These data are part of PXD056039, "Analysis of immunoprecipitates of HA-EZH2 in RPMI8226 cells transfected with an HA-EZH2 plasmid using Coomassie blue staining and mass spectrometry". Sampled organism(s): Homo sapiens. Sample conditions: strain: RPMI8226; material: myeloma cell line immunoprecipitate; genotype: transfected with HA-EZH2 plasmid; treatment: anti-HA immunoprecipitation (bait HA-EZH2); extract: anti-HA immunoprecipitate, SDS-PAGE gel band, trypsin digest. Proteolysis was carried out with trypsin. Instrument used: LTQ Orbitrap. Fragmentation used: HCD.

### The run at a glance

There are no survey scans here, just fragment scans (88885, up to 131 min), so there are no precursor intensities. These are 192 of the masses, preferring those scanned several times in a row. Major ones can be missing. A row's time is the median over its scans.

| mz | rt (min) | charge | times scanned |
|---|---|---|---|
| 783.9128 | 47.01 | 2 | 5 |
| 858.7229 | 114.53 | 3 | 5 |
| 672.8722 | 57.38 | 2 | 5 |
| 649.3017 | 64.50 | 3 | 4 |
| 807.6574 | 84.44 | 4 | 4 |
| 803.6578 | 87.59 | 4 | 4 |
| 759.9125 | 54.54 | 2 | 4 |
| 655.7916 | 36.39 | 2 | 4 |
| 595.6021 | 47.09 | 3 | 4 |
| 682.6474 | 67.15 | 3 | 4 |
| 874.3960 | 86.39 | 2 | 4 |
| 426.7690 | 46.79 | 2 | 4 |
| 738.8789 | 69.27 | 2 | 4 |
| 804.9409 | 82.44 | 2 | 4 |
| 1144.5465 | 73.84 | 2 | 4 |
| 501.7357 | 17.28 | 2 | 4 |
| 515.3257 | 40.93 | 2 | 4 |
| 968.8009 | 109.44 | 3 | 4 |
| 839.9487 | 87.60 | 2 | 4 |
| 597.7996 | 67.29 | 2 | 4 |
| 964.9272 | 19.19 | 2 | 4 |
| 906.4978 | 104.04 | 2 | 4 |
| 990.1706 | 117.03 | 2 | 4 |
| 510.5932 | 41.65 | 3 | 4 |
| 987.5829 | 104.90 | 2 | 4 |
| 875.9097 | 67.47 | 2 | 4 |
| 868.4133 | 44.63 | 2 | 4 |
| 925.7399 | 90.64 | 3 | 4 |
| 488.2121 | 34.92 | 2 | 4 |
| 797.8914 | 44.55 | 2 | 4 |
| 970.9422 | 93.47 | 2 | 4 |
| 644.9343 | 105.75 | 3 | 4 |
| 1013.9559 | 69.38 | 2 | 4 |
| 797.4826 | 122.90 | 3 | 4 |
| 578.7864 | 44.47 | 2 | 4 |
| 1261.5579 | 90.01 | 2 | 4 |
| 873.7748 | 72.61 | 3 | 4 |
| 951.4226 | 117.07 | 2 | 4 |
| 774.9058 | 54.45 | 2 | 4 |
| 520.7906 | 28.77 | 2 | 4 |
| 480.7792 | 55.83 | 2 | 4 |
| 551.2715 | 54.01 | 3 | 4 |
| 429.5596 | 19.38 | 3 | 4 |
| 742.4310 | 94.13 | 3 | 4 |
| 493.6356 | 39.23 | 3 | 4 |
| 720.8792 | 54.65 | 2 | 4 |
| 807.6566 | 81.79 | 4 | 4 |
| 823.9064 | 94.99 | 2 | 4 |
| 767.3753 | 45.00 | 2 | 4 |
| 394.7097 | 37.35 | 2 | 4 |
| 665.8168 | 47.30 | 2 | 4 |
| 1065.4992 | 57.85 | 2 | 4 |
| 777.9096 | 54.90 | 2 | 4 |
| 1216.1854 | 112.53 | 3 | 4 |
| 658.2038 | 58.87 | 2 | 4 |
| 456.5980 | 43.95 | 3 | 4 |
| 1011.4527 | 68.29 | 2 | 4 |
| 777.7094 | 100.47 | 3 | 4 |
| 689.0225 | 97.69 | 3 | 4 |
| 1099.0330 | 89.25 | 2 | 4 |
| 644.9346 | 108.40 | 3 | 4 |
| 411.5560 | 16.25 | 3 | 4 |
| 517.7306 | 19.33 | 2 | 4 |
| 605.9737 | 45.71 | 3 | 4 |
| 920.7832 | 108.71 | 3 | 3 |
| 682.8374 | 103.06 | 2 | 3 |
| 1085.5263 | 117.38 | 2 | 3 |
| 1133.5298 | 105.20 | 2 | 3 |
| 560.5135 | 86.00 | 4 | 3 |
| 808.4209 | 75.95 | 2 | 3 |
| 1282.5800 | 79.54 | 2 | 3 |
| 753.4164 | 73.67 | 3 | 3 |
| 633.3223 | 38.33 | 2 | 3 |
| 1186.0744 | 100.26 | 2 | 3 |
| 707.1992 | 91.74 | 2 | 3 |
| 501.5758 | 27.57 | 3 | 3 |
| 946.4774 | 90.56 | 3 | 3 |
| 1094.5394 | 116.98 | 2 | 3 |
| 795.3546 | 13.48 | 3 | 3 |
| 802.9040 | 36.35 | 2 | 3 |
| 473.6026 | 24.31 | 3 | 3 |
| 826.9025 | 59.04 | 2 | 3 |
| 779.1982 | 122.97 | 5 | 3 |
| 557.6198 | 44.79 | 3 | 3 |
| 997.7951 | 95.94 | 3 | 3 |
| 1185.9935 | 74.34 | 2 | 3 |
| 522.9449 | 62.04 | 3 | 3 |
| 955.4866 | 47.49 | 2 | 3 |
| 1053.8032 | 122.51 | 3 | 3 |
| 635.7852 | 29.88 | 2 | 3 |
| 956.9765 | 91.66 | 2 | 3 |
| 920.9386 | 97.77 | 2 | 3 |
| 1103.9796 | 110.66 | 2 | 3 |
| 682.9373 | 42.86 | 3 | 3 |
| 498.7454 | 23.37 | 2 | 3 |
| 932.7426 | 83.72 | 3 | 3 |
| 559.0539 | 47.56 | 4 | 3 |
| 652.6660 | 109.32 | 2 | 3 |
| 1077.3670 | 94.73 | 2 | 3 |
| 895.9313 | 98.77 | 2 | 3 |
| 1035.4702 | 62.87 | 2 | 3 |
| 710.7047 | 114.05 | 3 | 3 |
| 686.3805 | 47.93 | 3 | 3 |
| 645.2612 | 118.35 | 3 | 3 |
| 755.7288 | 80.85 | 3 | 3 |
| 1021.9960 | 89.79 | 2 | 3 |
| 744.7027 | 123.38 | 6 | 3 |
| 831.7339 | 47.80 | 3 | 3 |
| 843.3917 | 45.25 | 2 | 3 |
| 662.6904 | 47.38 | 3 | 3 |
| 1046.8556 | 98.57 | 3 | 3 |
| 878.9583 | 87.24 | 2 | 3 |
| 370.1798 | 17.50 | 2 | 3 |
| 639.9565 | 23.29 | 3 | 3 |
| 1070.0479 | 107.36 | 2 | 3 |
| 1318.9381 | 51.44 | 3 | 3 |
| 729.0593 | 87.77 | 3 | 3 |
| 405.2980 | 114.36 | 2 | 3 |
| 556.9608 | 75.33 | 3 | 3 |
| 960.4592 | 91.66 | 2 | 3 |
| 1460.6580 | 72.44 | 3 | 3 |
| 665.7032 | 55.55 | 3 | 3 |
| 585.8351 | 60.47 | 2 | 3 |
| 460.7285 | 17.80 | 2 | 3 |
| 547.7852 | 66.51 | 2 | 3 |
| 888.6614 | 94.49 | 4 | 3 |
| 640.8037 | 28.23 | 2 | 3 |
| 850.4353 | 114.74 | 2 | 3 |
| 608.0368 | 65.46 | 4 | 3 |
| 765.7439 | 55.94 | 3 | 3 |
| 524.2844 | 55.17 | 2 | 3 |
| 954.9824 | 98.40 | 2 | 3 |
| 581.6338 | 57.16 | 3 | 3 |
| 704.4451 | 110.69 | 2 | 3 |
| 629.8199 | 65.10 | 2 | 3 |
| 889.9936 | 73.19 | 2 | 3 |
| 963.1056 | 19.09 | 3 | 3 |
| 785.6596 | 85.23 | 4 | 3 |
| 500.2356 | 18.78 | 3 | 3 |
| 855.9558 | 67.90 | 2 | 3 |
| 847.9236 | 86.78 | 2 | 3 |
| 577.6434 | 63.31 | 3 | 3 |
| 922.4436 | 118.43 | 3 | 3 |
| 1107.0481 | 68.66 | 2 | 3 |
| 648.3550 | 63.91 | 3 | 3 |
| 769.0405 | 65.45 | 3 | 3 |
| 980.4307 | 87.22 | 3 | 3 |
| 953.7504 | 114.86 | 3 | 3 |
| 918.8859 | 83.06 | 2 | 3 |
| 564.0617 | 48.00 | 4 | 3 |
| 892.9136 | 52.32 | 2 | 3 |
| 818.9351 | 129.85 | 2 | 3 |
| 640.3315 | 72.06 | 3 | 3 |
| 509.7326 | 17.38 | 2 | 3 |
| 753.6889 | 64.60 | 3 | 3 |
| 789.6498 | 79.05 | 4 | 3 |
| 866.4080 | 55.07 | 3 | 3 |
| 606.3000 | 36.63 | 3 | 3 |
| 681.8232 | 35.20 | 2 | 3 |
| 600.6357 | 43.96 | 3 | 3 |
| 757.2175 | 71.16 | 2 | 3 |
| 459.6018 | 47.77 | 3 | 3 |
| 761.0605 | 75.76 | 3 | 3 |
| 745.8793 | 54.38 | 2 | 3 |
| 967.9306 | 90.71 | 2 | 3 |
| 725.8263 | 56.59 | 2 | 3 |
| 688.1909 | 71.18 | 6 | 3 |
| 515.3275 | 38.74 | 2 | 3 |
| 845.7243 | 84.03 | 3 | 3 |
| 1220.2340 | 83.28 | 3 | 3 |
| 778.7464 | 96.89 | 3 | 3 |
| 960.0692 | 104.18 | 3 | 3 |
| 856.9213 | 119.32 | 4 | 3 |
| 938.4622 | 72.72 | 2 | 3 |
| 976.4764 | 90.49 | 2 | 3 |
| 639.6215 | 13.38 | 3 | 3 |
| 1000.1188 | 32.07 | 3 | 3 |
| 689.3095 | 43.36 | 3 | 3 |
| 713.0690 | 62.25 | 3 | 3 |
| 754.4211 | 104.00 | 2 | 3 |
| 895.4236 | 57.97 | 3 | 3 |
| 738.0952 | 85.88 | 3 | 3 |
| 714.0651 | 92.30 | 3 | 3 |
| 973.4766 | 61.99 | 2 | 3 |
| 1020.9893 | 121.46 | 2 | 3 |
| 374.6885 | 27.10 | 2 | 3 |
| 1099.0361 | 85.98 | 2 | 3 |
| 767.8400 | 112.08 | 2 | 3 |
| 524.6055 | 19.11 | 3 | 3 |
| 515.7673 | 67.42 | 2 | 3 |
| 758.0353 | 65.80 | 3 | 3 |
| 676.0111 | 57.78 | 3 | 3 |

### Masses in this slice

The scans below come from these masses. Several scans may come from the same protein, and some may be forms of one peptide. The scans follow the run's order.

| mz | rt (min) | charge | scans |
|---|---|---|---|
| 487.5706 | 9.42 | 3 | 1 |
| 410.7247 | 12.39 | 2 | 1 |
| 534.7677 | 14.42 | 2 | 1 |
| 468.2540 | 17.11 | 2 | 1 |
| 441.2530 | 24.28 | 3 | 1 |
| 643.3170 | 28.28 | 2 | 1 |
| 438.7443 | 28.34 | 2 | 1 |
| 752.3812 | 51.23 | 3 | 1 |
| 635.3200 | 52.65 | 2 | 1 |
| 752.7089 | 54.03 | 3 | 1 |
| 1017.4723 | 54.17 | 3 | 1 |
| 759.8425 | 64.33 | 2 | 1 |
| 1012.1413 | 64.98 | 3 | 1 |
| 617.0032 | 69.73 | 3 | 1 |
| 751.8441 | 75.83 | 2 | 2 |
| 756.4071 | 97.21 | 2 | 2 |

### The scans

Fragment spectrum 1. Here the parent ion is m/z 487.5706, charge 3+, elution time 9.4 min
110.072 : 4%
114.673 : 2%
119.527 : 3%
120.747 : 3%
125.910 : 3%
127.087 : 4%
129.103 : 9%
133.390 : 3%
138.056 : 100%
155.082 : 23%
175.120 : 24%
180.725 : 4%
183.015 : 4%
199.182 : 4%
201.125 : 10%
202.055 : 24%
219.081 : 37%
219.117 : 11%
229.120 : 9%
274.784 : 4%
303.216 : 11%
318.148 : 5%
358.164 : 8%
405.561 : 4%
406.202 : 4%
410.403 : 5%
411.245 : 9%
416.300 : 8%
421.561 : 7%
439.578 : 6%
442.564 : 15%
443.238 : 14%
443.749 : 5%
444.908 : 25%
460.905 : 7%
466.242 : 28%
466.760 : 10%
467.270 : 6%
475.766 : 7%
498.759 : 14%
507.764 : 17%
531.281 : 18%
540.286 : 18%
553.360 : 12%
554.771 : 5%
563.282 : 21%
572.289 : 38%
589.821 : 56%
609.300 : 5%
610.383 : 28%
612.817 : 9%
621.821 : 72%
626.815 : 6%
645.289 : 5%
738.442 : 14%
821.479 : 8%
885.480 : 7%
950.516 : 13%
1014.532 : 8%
Peak labels: 175.120 y1+; 303.216 y2+; 416.300 y3+; 553.360 y4+; 610.383 y5+; 738.442 y6+; 885.480 y7+; 443.238 y7++; 1014.532 y8+; 507.764 y8++; 572.289 y9++; 621.821 y10++; 219.081 b2+; 318.148 b3+; 821.479 y7-CH4SO+; 411.245 y7-CH4SO++; 475.766 y8-CH4SO++; 498.759 y8-H2O++; 540.286 y9-CH4SO++; 563.282 y9-H2O++; 589.821 y10-CH4SO++; 612.817 y10-H2O++; 155.082 b2-CH4SO+; 466.242 parent-CH4SO+++; 201.125 int VE-CO; 229.120 int VE; 358.164 int VEE; 110.072 imm. H
Sequence: AM(ox)VEEM(ox)QGHLKR
Reliability: very strong, 99%
Alternative assignments: none in contention
Protein: Transducin beta-like protein 2 (TBL2, Q9Y4P3)

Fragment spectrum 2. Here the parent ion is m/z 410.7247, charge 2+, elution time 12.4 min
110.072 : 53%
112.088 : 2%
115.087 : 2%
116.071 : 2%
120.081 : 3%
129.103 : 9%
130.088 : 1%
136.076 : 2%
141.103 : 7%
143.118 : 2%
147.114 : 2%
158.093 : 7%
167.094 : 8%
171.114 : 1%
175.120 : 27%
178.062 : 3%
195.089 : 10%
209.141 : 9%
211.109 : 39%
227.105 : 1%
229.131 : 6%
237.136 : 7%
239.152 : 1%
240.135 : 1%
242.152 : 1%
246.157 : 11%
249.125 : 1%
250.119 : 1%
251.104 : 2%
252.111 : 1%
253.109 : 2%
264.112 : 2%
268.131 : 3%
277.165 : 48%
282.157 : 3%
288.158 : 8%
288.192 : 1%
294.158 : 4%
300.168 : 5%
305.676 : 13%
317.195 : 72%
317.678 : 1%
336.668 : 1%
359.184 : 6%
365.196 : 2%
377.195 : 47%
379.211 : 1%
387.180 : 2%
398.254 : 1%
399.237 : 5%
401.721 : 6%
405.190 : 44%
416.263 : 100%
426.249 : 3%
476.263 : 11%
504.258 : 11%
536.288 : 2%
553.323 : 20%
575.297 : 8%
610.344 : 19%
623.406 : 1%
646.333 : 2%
Peak labels: 175.120 y1+; 246.157 y2+; 317.195 y3+; 416.263 y4+; 553.323 y5+; 277.165 y5++; 610.344 y6+; 305.676 y6++; 211.109 b2+; 268.131 b3+; 405.190 b4+; 504.258 b5+; 575.297 b6+; 646.333 b7+; 158.093 y1-NH3+; 229.131 y2-NH3+; 300.168 y3-NH3+; 398.254 y4-H2O+; 399.237 y4-NH3+; 250.119 b3-H2O+; 251.104 b3-NH3+; 387.180 b4-H2O+; 240.135 a3+; 377.195 a4+; 476.263 a5+; 401.721 parent-H2O++; 143.118 int VA-CO; 167.094 int GH-CO; 171.114 int VA; 195.089 int GH; 209.141 int HV-CO; 237.136 int HV; 242.152 int VAA; 294.158 int GHV; 365.196 int GHVA; 379.211 int HVAA; 110.072 imm. H; 112.088 imm. R-NH3
Sequence: IN(-nh3)GHVAAR
Reliability: moderate, 75%
Alternative assignments: none in contention
Protein: Branched-chain alpha-ketoacid dehydrogenase kinase (BCKDK, O14874), if the peptide is right

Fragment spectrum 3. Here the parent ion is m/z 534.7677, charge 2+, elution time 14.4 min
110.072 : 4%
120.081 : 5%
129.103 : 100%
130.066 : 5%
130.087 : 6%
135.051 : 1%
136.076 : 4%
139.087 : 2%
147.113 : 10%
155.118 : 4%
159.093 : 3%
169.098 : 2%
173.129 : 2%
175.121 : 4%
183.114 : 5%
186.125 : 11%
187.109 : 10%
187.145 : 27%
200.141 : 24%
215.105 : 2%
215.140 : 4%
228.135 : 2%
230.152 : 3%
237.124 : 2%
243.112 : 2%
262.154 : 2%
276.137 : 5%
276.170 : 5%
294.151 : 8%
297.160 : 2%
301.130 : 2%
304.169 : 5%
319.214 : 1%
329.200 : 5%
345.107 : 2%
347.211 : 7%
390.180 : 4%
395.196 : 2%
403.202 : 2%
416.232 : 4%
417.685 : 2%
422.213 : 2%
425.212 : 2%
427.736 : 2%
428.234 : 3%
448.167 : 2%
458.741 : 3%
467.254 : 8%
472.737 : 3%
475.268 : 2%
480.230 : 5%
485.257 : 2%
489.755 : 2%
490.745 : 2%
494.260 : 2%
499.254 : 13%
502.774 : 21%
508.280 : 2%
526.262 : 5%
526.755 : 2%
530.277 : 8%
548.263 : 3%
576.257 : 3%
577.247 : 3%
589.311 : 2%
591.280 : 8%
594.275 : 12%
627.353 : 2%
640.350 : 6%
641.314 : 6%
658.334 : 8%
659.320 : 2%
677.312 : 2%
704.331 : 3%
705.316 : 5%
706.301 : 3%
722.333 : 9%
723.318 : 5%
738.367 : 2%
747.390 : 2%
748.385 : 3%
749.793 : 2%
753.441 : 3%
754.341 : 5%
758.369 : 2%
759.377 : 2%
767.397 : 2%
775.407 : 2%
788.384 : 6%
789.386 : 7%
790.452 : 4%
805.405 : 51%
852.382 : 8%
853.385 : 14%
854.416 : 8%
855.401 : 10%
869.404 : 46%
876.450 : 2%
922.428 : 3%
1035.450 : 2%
Peak labels: 147.113 y1+; 294.151 y2+; 480.230 y3+; 594.275 y4+; 722.333 y5+; 869.404 y6+; 499.254 y7++; 200.141 b2+; 347.211 b3+; 475.268 b4+; 589.311 b5+; 922.428 b7+; 129.103 y1-H2O+; 130.087 y1-NH3+; 230.152 y2-CH4SO+; 276.137 y2-H2O+; 416.232 y3-CH4SO+; 530.277 y4-CH4SO+; 577.247 y4-NH3+; 658.334 y5-CH4SO+; 805.405 y6-CH4SO+; 852.382 y6-NH3+; 467.254 y7-CH4SO++; 490.745 y7-NH3++; 183.114 b2-NH3+; 329.200 b3-H2O+; 758.369 b6-NH3+; 319.214 a3+; 502.774 parent-CH4SO++; 526.262 parent-NH3++; 390.180 int FQN; 448.167 int NWM(ox); 576.257 int FQNW; 120.081 imm. F; 159.093 imm. W
Sequence: AKFQNWM(ox)K
Reliability: very strong, 99%
Alternative assignments: none in contention
Protein: Cell growth-regulating nucleolar protein (LYAR, Q9NX58)

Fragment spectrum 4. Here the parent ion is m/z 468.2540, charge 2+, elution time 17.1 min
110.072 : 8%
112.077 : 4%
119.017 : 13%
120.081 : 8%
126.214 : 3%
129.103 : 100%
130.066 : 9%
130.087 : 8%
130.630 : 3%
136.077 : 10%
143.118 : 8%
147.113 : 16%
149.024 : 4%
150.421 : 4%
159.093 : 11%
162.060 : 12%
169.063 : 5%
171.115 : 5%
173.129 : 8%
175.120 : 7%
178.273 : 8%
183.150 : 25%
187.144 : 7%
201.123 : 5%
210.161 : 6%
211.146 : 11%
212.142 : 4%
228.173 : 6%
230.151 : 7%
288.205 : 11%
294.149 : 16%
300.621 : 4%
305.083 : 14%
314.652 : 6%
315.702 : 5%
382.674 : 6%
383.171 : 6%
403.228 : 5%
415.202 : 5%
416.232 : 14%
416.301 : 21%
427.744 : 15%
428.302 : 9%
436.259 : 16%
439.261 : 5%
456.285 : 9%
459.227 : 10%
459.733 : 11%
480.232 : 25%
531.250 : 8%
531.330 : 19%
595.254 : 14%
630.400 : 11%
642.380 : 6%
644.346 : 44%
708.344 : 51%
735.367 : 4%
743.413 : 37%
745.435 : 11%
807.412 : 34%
Peak labels: 147.113 y1+; 294.149 y2+; 480.232 y3+; 595.254 y4+; 708.344 y5+; 807.412 y6+; 228.173 b2+; 456.285 b4+; 129.103 y1-H2O+; 130.087 y1-NH3+; 230.151 y2-CH4SO+; 416.232 y3-CH4SO+; 644.346 y5-CH4SO+; 743.413 y6-CH4SO+; 210.161 b2-H2O+; 211.146 b2-NH3+; 439.261 b4-NH3+; 436.259 parent-CH4SO++; 415.202 int IDW; 159.093 imm. W
Sequence: KVIDWM(ox)K
Reliability: very strong, 99%
Alternative assignments: none in contention
Protein: 3'-5' exoribonuclease 1 (ERI1, Q8IV48)

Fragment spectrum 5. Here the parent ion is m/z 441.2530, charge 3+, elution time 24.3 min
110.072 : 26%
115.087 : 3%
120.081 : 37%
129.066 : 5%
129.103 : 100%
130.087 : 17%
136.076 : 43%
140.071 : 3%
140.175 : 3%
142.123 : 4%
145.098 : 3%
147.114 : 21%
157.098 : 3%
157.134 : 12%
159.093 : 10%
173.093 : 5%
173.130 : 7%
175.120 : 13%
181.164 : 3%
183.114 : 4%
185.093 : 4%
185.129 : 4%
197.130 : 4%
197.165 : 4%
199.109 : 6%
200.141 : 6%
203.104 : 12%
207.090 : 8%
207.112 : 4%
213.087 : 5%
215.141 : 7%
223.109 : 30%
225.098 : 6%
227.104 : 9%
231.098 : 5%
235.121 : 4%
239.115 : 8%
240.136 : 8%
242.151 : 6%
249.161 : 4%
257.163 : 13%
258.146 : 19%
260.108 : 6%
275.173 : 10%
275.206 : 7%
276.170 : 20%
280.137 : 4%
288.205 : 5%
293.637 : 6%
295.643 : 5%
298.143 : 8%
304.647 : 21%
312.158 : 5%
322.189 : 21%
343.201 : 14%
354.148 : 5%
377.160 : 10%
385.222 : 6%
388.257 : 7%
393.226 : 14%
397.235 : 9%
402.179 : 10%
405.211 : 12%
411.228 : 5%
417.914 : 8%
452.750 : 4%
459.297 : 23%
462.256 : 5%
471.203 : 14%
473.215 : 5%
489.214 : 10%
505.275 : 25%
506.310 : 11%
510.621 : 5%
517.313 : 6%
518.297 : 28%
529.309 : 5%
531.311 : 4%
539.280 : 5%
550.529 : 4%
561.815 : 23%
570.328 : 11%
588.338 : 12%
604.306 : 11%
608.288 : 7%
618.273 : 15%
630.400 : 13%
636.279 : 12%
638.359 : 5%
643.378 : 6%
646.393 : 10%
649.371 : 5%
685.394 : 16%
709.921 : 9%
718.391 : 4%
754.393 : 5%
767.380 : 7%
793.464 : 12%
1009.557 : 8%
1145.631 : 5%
Peak labels: 175.120 y1+; 276.170 y2+; 405.211 y3+; 518.297 y4+; 646.393 y5+; 793.464 y6+; 397.235 y6++; 505.275 y8++; 561.815 y9++; 200.141 b2+; 452.750 y7-H2O++; 183.114 b2-NH3+; 120.081 imm. F
Sequence: AKLSEFKLETR
Reliability: very strong, 99%
Alternative assignments: none in contention
Protein: 3'-5' exoribonuclease 1 (ERI1, Q8IV48)

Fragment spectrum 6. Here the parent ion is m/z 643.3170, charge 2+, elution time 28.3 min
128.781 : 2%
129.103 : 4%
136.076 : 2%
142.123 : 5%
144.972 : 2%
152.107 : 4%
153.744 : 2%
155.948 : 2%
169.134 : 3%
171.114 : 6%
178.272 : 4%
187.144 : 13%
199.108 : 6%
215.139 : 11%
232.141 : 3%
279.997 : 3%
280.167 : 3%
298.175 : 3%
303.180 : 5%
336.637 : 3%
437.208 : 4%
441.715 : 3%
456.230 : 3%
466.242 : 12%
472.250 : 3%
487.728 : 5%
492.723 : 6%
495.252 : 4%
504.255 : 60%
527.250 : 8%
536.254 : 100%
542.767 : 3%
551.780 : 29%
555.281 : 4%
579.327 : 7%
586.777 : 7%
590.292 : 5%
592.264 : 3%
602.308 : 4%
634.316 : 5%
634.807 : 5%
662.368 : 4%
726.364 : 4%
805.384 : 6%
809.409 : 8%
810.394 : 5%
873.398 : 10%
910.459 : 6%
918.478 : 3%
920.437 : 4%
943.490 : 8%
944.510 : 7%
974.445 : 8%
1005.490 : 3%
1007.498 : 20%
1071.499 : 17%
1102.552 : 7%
Peak labels: 232.141 y2+; 303.180 y3+; 466.242 y4+; 579.327 y5+; 726.364 y6+; 873.398 y7+; 437.208 y7++; 974.445 y8+; 487.728 y8++; 1071.499 y9+; 536.254 y9++; 586.777 y10++; 215.139 b2+; 662.368 y6-CH4SO+; 1007.498 y9-CH4SO+; 504.255 y9-CH4SO++; 527.250 y9-H2O++; 187.144 a2+; 634.316 parent-H2O++; 634.807 parent-NH3++; 171.114 int TP-CO; 199.108 int TP; 136.076 imm. Y
Sequence: LTPTM(ox)M(ox)LYAGR
Reliability: very strong, 99%
Alternative assignments: none in contention
Protein: Branched-chain alpha-ketoacid dehydrogenase kinase (BCKDK, O14874)

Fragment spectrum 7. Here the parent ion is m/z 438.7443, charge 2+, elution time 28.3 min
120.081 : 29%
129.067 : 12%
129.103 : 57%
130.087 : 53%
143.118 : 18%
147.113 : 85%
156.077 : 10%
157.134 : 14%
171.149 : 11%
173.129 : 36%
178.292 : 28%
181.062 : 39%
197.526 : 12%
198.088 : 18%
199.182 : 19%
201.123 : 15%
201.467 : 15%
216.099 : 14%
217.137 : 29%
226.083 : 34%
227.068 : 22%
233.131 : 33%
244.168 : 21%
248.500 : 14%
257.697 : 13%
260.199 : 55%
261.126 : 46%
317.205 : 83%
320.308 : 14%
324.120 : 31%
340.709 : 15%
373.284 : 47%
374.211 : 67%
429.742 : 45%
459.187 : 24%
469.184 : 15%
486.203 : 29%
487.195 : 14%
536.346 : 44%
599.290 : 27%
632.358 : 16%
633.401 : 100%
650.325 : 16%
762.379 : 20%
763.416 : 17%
Peak labels: 147.113 y1+; 260.199 y2+; 373.284 y3+; 536.346 y4+; 633.401 y5+; 317.205 y5++; 129.103 y1-H2O+; 130.087 y1-NH3+; 226.083 b2-H2O+; 227.068 b2-NH3+; 324.120 b3-NH3+; 486.203 b4-H2O+; 599.290 b5-H2O+; 216.099 a2+; 429.742 parent-H2O++; 233.131 int PY-CO; 261.126 int PY; 374.211 int PYL
Sequence: QDPYLLK
Reliability: strong, 95%
Alternative assignments: none in contention
Protein: Transducin beta-like protein 2 (TBL2, Q9Y4P3)

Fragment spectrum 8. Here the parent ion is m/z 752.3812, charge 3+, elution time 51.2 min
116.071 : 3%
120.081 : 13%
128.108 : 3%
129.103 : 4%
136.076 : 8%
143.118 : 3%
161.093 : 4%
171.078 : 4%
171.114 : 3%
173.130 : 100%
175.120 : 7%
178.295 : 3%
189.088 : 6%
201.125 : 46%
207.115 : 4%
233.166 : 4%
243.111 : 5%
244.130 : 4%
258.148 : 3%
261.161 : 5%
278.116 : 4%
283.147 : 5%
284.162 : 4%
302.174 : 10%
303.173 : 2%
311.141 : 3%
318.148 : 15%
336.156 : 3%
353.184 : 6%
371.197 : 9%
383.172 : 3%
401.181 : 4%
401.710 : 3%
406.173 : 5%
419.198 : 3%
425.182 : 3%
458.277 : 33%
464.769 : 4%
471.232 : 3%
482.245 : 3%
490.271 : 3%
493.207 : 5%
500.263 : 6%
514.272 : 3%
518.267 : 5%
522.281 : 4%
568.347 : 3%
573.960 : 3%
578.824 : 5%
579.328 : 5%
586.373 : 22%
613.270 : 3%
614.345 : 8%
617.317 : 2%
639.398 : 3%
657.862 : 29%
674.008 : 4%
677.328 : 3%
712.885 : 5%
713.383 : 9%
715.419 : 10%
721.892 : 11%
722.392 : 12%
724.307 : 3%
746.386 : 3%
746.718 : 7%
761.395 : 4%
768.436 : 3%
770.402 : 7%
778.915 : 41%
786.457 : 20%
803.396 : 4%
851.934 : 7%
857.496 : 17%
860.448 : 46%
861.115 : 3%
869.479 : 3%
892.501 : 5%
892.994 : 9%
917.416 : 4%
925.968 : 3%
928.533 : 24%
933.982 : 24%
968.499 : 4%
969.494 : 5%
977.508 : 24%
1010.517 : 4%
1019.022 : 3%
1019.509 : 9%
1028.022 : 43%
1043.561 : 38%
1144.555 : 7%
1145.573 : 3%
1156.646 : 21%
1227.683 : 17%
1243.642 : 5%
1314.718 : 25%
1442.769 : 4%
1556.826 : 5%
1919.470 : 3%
Peak labels: 175.120 y1+; 458.277 y4+; 586.373 y5+; 715.419 y6+; 786.457 y7+; 857.496 y8+; 928.533 y9+; 464.769 y9++; 1043.561 y10+; 522.281 y10++; 1156.646 y11+; 578.824 y11++; 1227.683 y12+; 614.345 y12++; 1314.718 y13+; 657.862 y13++; 1442.769 y14+; 721.892 y14++; 1556.826 y15+; 778.915 y15++; 860.448 y16++; 933.982 y17++; 1028.022 y19++; 201.125 b2+; 302.174 b3+; 712.885 y14-H2O++; 713.383 y14-NH3++; 770.402 y15-NH3++; 851.934 y16-NH3++; 968.499 y18-H2O++; 1019.022 y19-H2O++; 1019.509 y19-NH3++; 284.162 b3-H2O+; 371.197 b4-H2O+; 518.267 b5-H2O+; 173.130 a2+; 746.386 parent-H2O+++; 746.718 parent-NH3+++; 161.093 int TS-CO; 171.078 int TS-H2O; 189.088 int TS; 243.111 int NQ; 258.148 int EK; 278.116 int YN; 283.147 int FY-CO; 311.141 int FY; 401.181 int NQSA; 406.173 int YNQ; 493.207 int YNQS; 120.081 imm. F; 136.076 imm. Y; 579.328 y11++ iso1; 722.392 y14++ iso1
Sequence: TVTSFYNQSAIDAAAEKPSVR
Reliability: very strong, 99%
Alternative assignments: none in contention
Protein: Branched-chain alpha-ketoacid dehydrogenase kinase (BCKDK, O14874)

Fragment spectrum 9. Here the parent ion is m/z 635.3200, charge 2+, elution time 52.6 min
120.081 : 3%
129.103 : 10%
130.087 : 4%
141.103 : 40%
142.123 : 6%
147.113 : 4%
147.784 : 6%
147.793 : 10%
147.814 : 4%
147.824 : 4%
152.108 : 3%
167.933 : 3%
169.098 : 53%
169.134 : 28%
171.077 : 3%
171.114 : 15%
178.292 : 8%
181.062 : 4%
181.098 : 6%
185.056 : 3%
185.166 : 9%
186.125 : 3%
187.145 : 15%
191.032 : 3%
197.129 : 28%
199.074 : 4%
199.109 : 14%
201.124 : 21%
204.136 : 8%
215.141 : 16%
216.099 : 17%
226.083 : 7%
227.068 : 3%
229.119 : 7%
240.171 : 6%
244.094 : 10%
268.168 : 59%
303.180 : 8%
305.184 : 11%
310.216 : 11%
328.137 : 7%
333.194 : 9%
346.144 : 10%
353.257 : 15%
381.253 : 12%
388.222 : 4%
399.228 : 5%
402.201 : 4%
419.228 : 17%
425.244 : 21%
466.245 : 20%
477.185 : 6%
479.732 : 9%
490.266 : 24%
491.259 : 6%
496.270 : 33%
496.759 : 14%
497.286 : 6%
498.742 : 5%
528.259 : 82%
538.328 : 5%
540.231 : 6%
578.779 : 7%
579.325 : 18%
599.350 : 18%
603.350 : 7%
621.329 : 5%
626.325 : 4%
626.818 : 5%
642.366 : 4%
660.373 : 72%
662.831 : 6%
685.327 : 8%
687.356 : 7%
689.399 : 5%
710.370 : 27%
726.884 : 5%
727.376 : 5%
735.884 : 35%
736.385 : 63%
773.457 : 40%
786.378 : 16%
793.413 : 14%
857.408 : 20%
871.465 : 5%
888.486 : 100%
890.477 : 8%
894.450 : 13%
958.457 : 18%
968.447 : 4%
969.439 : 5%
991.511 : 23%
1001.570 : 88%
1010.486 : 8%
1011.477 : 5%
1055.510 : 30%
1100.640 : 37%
Compared with scan 6, this peptide measures about 15.99 Da lighter. Recurring here: that scan's b2+, y3+, y4+ and y5+. Shifted by that mass, divided by the ion's charge: that scan's y6+ to 710.370, y7+ to 857.408, y8+ to 958.457, y8++ to 479.732, y9+ to 1055.510.
Peak labels: 303.180 y3+; 466.245 y4+; 579.325 y5+; 710.370 y6+; 857.408 y7+; 958.457 y8+; 479.732 y8++; 1055.510 y9+; 528.259 y9++; 578.779 y10++; 215.141 b2+; 793.413 y7-CH4SO+; 991.511 y9-CH4SO+; 197.129 b2-H2O+; 187.145 a2+; 626.325 parent-H2O++; 626.818 parent-NH3++; 328.137 int PTM(ox)-H2O; 346.144 int PTM(ox); 477.185 int PTM(ox)M
Sequence: LTPTM(ox)MLYAGR
Reliability: very strong, 98%
Alternative assignments: none in contention
Protein: Branched-chain alpha-ketoacid dehydrogenase kinase (BCKDK, O14874)
Likely interfering peptide: APVIDIGIANTGK (2+), giving 147.113 y1+; 169.098 b2+; 204.136 y2+; 268.168 b3+; 305.184 y3+; 381.253 b4+; 419.228 y4+; 490.266 y5+; 603.350 y6+; 660.373 y7+; 773.457 y8+; 888.486 y9+; 1001.570 y10+; 1100.640 y11+

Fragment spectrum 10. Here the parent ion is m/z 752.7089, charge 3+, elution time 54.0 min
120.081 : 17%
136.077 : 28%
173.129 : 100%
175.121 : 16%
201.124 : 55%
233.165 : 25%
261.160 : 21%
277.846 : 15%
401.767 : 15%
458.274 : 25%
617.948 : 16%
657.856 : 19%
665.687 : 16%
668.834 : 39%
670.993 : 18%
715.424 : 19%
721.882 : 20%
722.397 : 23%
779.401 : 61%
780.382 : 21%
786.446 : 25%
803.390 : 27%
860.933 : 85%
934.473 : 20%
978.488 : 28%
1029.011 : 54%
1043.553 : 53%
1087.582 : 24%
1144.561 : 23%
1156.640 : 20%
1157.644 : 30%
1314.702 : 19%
Relative to scan 8, this peptide measures about 0.98 Da heavier. Shared peaks include scan 8's y4+, y6+, y7+, y10+, y11+, y13+, y13++ and y14++. Shifted by that mass, divided by the ion's charge: that scan's y15++ to 779.401, y16++ to 860.933, y17++ to 934.473.
Peak labels: 175.121 y1+; 458.274 y4+; 715.424 y6+; 786.446 y7+; 1043.553 y10+; 1156.640 y11+; 1314.702 y13+; 657.856 y13++; 721.882 y14++; 779.401 y15++; 860.933 y16++; 934.473 y17++; 201.124 b2+; 173.129 a2+; 120.081 imm. F; 136.077 imm. Y
Sequence: TVTSFYN(deam)QSAIDAAAEKPSVR
Reliability: strong, 90%
Alternative assignments: TVTSFYNQ(deam)SAIDAAAEKPSVR - very weak, 5%
These differ only in where the modification sits.
Protein: Branched-chain alpha-ketoacid dehydrogenase kinase (BCKDK, O14874)

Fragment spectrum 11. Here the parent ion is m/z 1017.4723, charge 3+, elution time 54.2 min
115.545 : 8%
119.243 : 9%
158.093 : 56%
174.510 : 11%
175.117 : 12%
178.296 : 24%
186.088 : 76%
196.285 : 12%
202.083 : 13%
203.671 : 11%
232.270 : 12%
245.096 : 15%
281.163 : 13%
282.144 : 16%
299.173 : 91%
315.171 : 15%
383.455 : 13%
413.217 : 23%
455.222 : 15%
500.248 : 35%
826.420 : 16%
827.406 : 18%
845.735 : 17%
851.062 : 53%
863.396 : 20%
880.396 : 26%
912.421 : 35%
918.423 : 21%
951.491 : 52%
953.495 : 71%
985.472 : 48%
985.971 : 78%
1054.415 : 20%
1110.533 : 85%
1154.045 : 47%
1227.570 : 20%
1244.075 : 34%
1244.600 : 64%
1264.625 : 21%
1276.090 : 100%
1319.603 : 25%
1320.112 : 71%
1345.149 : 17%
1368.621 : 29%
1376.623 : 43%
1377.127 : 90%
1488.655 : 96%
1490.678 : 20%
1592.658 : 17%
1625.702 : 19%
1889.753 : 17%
Peak labels: 175.117 y1+; 918.423 y7+; 1488.655 y12+; 1625.702 y13+; 1110.533 y19++; 1154.045 y20++; 1227.570 y21++; 1276.090 y22++; 1319.603 y23++; 1376.623 y24++; 186.088 b2+; 299.173 b3+; 413.217 b4+; 500.248 b5+; 281.163 b3-H2O+; 282.144 b3-NH3+; 1244.075 b23-NH3++; 158.093 a2+; 202.083 int NS; 245.096 int PM(ox); 315.171 int INS; 1320.112 y23++ iso1; 1377.127 y24++ iso1
Sequence: NAINSPM(ox)SPALVDVHPEDTQLEENEER
Reliability: strong, 90%
Alternative assignments: none in contention
Protein: Beta-parvin (PARVB, Q9HBI1)

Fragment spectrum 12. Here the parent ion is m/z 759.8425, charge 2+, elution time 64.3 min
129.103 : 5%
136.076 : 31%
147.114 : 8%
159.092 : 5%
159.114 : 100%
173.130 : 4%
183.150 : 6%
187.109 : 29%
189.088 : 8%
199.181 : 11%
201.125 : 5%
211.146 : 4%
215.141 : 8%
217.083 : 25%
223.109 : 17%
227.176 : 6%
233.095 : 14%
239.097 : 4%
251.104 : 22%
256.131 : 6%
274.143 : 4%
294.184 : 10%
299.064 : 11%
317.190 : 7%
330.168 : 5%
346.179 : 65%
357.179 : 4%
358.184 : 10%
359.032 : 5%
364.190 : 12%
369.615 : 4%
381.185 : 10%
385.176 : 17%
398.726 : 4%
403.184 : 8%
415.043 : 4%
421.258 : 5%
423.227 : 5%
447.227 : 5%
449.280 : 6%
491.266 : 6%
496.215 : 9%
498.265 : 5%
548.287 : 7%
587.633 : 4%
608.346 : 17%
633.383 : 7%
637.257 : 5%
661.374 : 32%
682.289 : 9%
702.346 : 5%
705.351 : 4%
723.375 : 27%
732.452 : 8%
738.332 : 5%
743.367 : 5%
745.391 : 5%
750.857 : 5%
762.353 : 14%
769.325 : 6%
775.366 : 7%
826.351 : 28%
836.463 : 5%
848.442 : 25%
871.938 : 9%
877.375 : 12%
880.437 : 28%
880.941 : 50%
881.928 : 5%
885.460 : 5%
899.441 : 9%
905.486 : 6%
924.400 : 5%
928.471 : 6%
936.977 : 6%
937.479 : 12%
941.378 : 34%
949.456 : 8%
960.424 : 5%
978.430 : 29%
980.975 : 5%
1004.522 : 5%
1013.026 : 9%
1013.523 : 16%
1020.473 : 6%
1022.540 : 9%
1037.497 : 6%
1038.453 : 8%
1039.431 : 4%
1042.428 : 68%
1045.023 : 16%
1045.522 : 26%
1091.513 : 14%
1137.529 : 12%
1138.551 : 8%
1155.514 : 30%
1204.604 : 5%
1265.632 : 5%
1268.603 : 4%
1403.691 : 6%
Peak labels: 147.114 y1+; 381.185 y3+; 496.215 y4+; 682.289 y5+; 769.325 y6+; 826.351 y7+; 941.378 y8+; 1042.428 y9+; 1155.514 y10+; 1268.603 y11+; 251.104 b2+; 364.190 b3+; 129.103 y1-H2O+; 762.353 y7-CH4SO+; 877.375 y8-CH4SO+; 978.430 y9-CH4SO+; 1091.513 y10-CH4SO+; 1204.604 y11-CH4SO+; 233.095 b2-H2O+; 346.179 b3-H2O+; 223.109 a2+; 750.857 parent-H2O++; 330.168 int LTD; 136.076 imm. Y; 159.092 imm. W
Sequence: YSLLTDGSWDM(ox)SK
Reliability: very strong, 99%
Alternative assignments: none in contention
Protein: 3'-5' exoribonuclease 1 (ERI1, Q8IV48)

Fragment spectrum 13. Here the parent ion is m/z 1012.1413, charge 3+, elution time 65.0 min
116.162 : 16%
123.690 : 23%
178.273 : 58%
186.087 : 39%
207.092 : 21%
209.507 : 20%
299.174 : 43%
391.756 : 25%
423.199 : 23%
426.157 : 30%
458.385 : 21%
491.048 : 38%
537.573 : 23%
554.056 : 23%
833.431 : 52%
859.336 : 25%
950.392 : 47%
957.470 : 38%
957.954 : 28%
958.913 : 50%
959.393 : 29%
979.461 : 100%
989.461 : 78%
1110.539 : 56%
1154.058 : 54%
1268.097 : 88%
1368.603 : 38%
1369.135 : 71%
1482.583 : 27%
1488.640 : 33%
Relative to scan 11, this peptide measures about 15.99 Da lighter. Shared peaks include that scan's b2+, b3+, y12+, y19++ and y20++. Shifted by that mass, divided by the ion's charge: that scan's y22++ to 1268.097, y24++ to 1368.603.
Peak labels: 1488.640 y12+; 1110.539 y19++; 1154.058 y20++; 1268.097 y22++; 1368.603 y24++; 186.087 b2+; 299.174 b3+
Sequence: NAINSPMSPALVDVHPEDTQLEENEER
Reliability: weak, 60%
Alternative assignments: none in contention
Protein: Beta-parvin (PARVB, Q9HBI1), if the peptide is right

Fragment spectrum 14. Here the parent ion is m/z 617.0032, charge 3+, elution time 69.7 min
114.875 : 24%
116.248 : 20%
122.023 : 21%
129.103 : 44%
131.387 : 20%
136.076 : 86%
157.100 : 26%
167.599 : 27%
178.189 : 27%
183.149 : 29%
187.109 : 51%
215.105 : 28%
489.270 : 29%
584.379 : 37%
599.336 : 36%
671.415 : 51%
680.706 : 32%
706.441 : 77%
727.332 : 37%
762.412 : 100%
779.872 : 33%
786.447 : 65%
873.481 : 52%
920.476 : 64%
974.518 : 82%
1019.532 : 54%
Peak labels: 584.379 y5+; 671.415 y6+; 786.447 y7+; 873.481 y8+; 974.518 y9+; 599.336 b5+; 762.412 b6+; 129.103 y1-H2O+; 136.076 imm. Y
Sequence: KEDLIYLTSDSPNILK
Reliability: strong, 90%
Alternative assignments: none in contention
Protein: tRNA methyltransferase 10 homolog A (TRMT10A, Q8TBZ6)

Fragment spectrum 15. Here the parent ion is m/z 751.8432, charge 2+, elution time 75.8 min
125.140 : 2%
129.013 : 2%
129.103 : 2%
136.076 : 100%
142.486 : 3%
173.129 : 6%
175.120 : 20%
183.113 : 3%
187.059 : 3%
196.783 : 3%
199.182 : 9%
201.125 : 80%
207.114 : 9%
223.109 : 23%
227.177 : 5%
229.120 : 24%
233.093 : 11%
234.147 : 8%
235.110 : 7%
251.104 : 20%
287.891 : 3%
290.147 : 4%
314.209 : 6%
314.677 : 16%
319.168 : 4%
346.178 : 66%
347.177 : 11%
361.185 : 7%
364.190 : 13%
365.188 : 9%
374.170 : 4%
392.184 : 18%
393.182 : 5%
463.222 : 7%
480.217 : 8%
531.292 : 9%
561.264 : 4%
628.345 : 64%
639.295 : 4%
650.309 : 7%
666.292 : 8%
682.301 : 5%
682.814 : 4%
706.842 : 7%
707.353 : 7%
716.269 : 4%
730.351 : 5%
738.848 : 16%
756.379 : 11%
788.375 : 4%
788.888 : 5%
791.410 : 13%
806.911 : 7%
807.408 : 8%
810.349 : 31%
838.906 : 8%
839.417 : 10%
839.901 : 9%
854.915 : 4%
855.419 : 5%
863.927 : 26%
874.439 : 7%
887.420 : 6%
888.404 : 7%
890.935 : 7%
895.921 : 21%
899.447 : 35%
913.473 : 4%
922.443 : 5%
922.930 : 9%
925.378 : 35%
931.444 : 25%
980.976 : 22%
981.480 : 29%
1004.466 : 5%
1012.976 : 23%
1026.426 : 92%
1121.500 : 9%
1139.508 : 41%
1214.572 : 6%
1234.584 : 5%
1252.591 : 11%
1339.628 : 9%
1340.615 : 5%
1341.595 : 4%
Compared with scan 12, this peptide measures about 16.00 Da lighter. Shared peaks include scan 12's b2+ and b3+. Shifted by that mass: that scan's y3+ to 365.188, y4+ to 480.217, y5+ to 666.292, y7+ to 810.349, y8+ to 925.378.
Peak labels: 234.147 y2+; 365.188 y3+; 480.217 y4+; 666.292 y5+; 810.349 y7+; 925.378 y8+; 1026.426 y9+; 1139.508 y10+; 1252.591 y11+; 1339.628 y12+; 251.104 b2+; 364.190 b3+; 129.103 y1-H2O+; 347.177 y3-H2O+; 1121.500 y10-H2O+; 1234.584 y11-H2O+; 233.093 b2-H2O+; 346.178 b3-H2O+; 223.109 a2+; 173.129 int SL-CO; 183.113 int SL-H2O; 199.182 int LL-CO; 201.125 int SL; 227.177 int LL; 314.209 int SLL; 136.076 imm. Y
Sequence: YSLLTDGSWDMSK
Reliability: very strong, 99%
Alternative assignments: none in contention
Protein: 3'-5' exoribonuclease 1 (ERI1, Q8IV48)

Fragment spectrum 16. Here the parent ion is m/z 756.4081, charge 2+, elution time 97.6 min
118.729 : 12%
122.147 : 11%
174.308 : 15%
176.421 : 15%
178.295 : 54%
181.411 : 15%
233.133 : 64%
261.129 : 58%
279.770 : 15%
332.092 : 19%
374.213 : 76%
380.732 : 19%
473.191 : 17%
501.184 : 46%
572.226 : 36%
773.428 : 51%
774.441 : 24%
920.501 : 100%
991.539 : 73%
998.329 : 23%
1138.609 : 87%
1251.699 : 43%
Peak labels: 773.428 y8+; 920.501 y9+; 991.539 y10+; 1251.699 y12+; 261.129 b2+; 374.213 b3+; 1138.609 b11+; 233.133 a2+
Sequence: M(ox)ILFAFGSALAQAR
Reliability: strong, 90%
Alternative assignments: none in contention
Protein: Large ribosomal subunit protein mL37 (MRPL37, Q9BZE1)

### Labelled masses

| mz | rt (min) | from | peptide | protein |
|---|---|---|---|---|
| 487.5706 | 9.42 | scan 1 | AM(ox)VEEM(ox)QGHLKR | TBL2 |
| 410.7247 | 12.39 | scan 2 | IN(-nh3)GHVAAR (uncertain) | BCKDK, if the peptide is right |
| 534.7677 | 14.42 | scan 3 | AKFQNWM(ox)K | LYAR |
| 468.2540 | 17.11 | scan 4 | KVIDWM(ox)K | ERI1 |
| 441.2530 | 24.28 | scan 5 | AKLSEFKLETR | ERI1 |
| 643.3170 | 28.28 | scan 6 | LTPTM(ox)M(ox)LYAGR | BCKDK |
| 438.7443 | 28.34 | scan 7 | QDPYLLK | TBL2 |
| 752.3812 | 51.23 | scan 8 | TVTSFYNQSAIDAAAEKPSVR | BCKDK |
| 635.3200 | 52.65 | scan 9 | LTPTM(ox)MLYAGR | BCKDK |
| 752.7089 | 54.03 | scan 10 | TVTSFYN(deam)QSAIDAAAEKPSVR (site uncertain) | BCKDK |
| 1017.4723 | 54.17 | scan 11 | NAINSPM(ox)SPALVDVHPEDTQLEENEER | PARVB |
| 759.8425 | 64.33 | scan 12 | YSLLTDGSWDM(ox)SK | ERI1 |
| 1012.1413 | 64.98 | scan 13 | NAINSPMSPALVDVHPEDTQLEENEER (uncertain) | PARVB, if the peptide is right |
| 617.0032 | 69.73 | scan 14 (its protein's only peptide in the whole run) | KEDLIYLTSDSPNILK | TRMT10A (rests on one peptide) |
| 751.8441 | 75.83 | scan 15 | YSLLTDGSWDMSK | ERI1 |
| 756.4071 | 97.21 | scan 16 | M(ox)ILFAFGSALAQAR | MRPL37 |

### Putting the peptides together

- Scans 1 and 7: 2 peptides of Transducin beta-like protein 2 (TBL2, Q9Y4P3). These scans cover residues 316-322 and 407-418 of its 447 residues.
- Scans 4, 5, 12 and 15: 3 peptides of 3'-5' exoribonuclease 1 (ERI1, Q8IV48). These scans cover residues 86-96, 209-215 and 225-237 of its 349 residues.
- Scans 6, 8, 9 and 10: 2 peptides of Branched-chain alpha-ketoacid dehydrogenase kinase (BCKDK, O14874). These scans cover residues 49-80 of its 412 residues. Scan 2 may belong here too.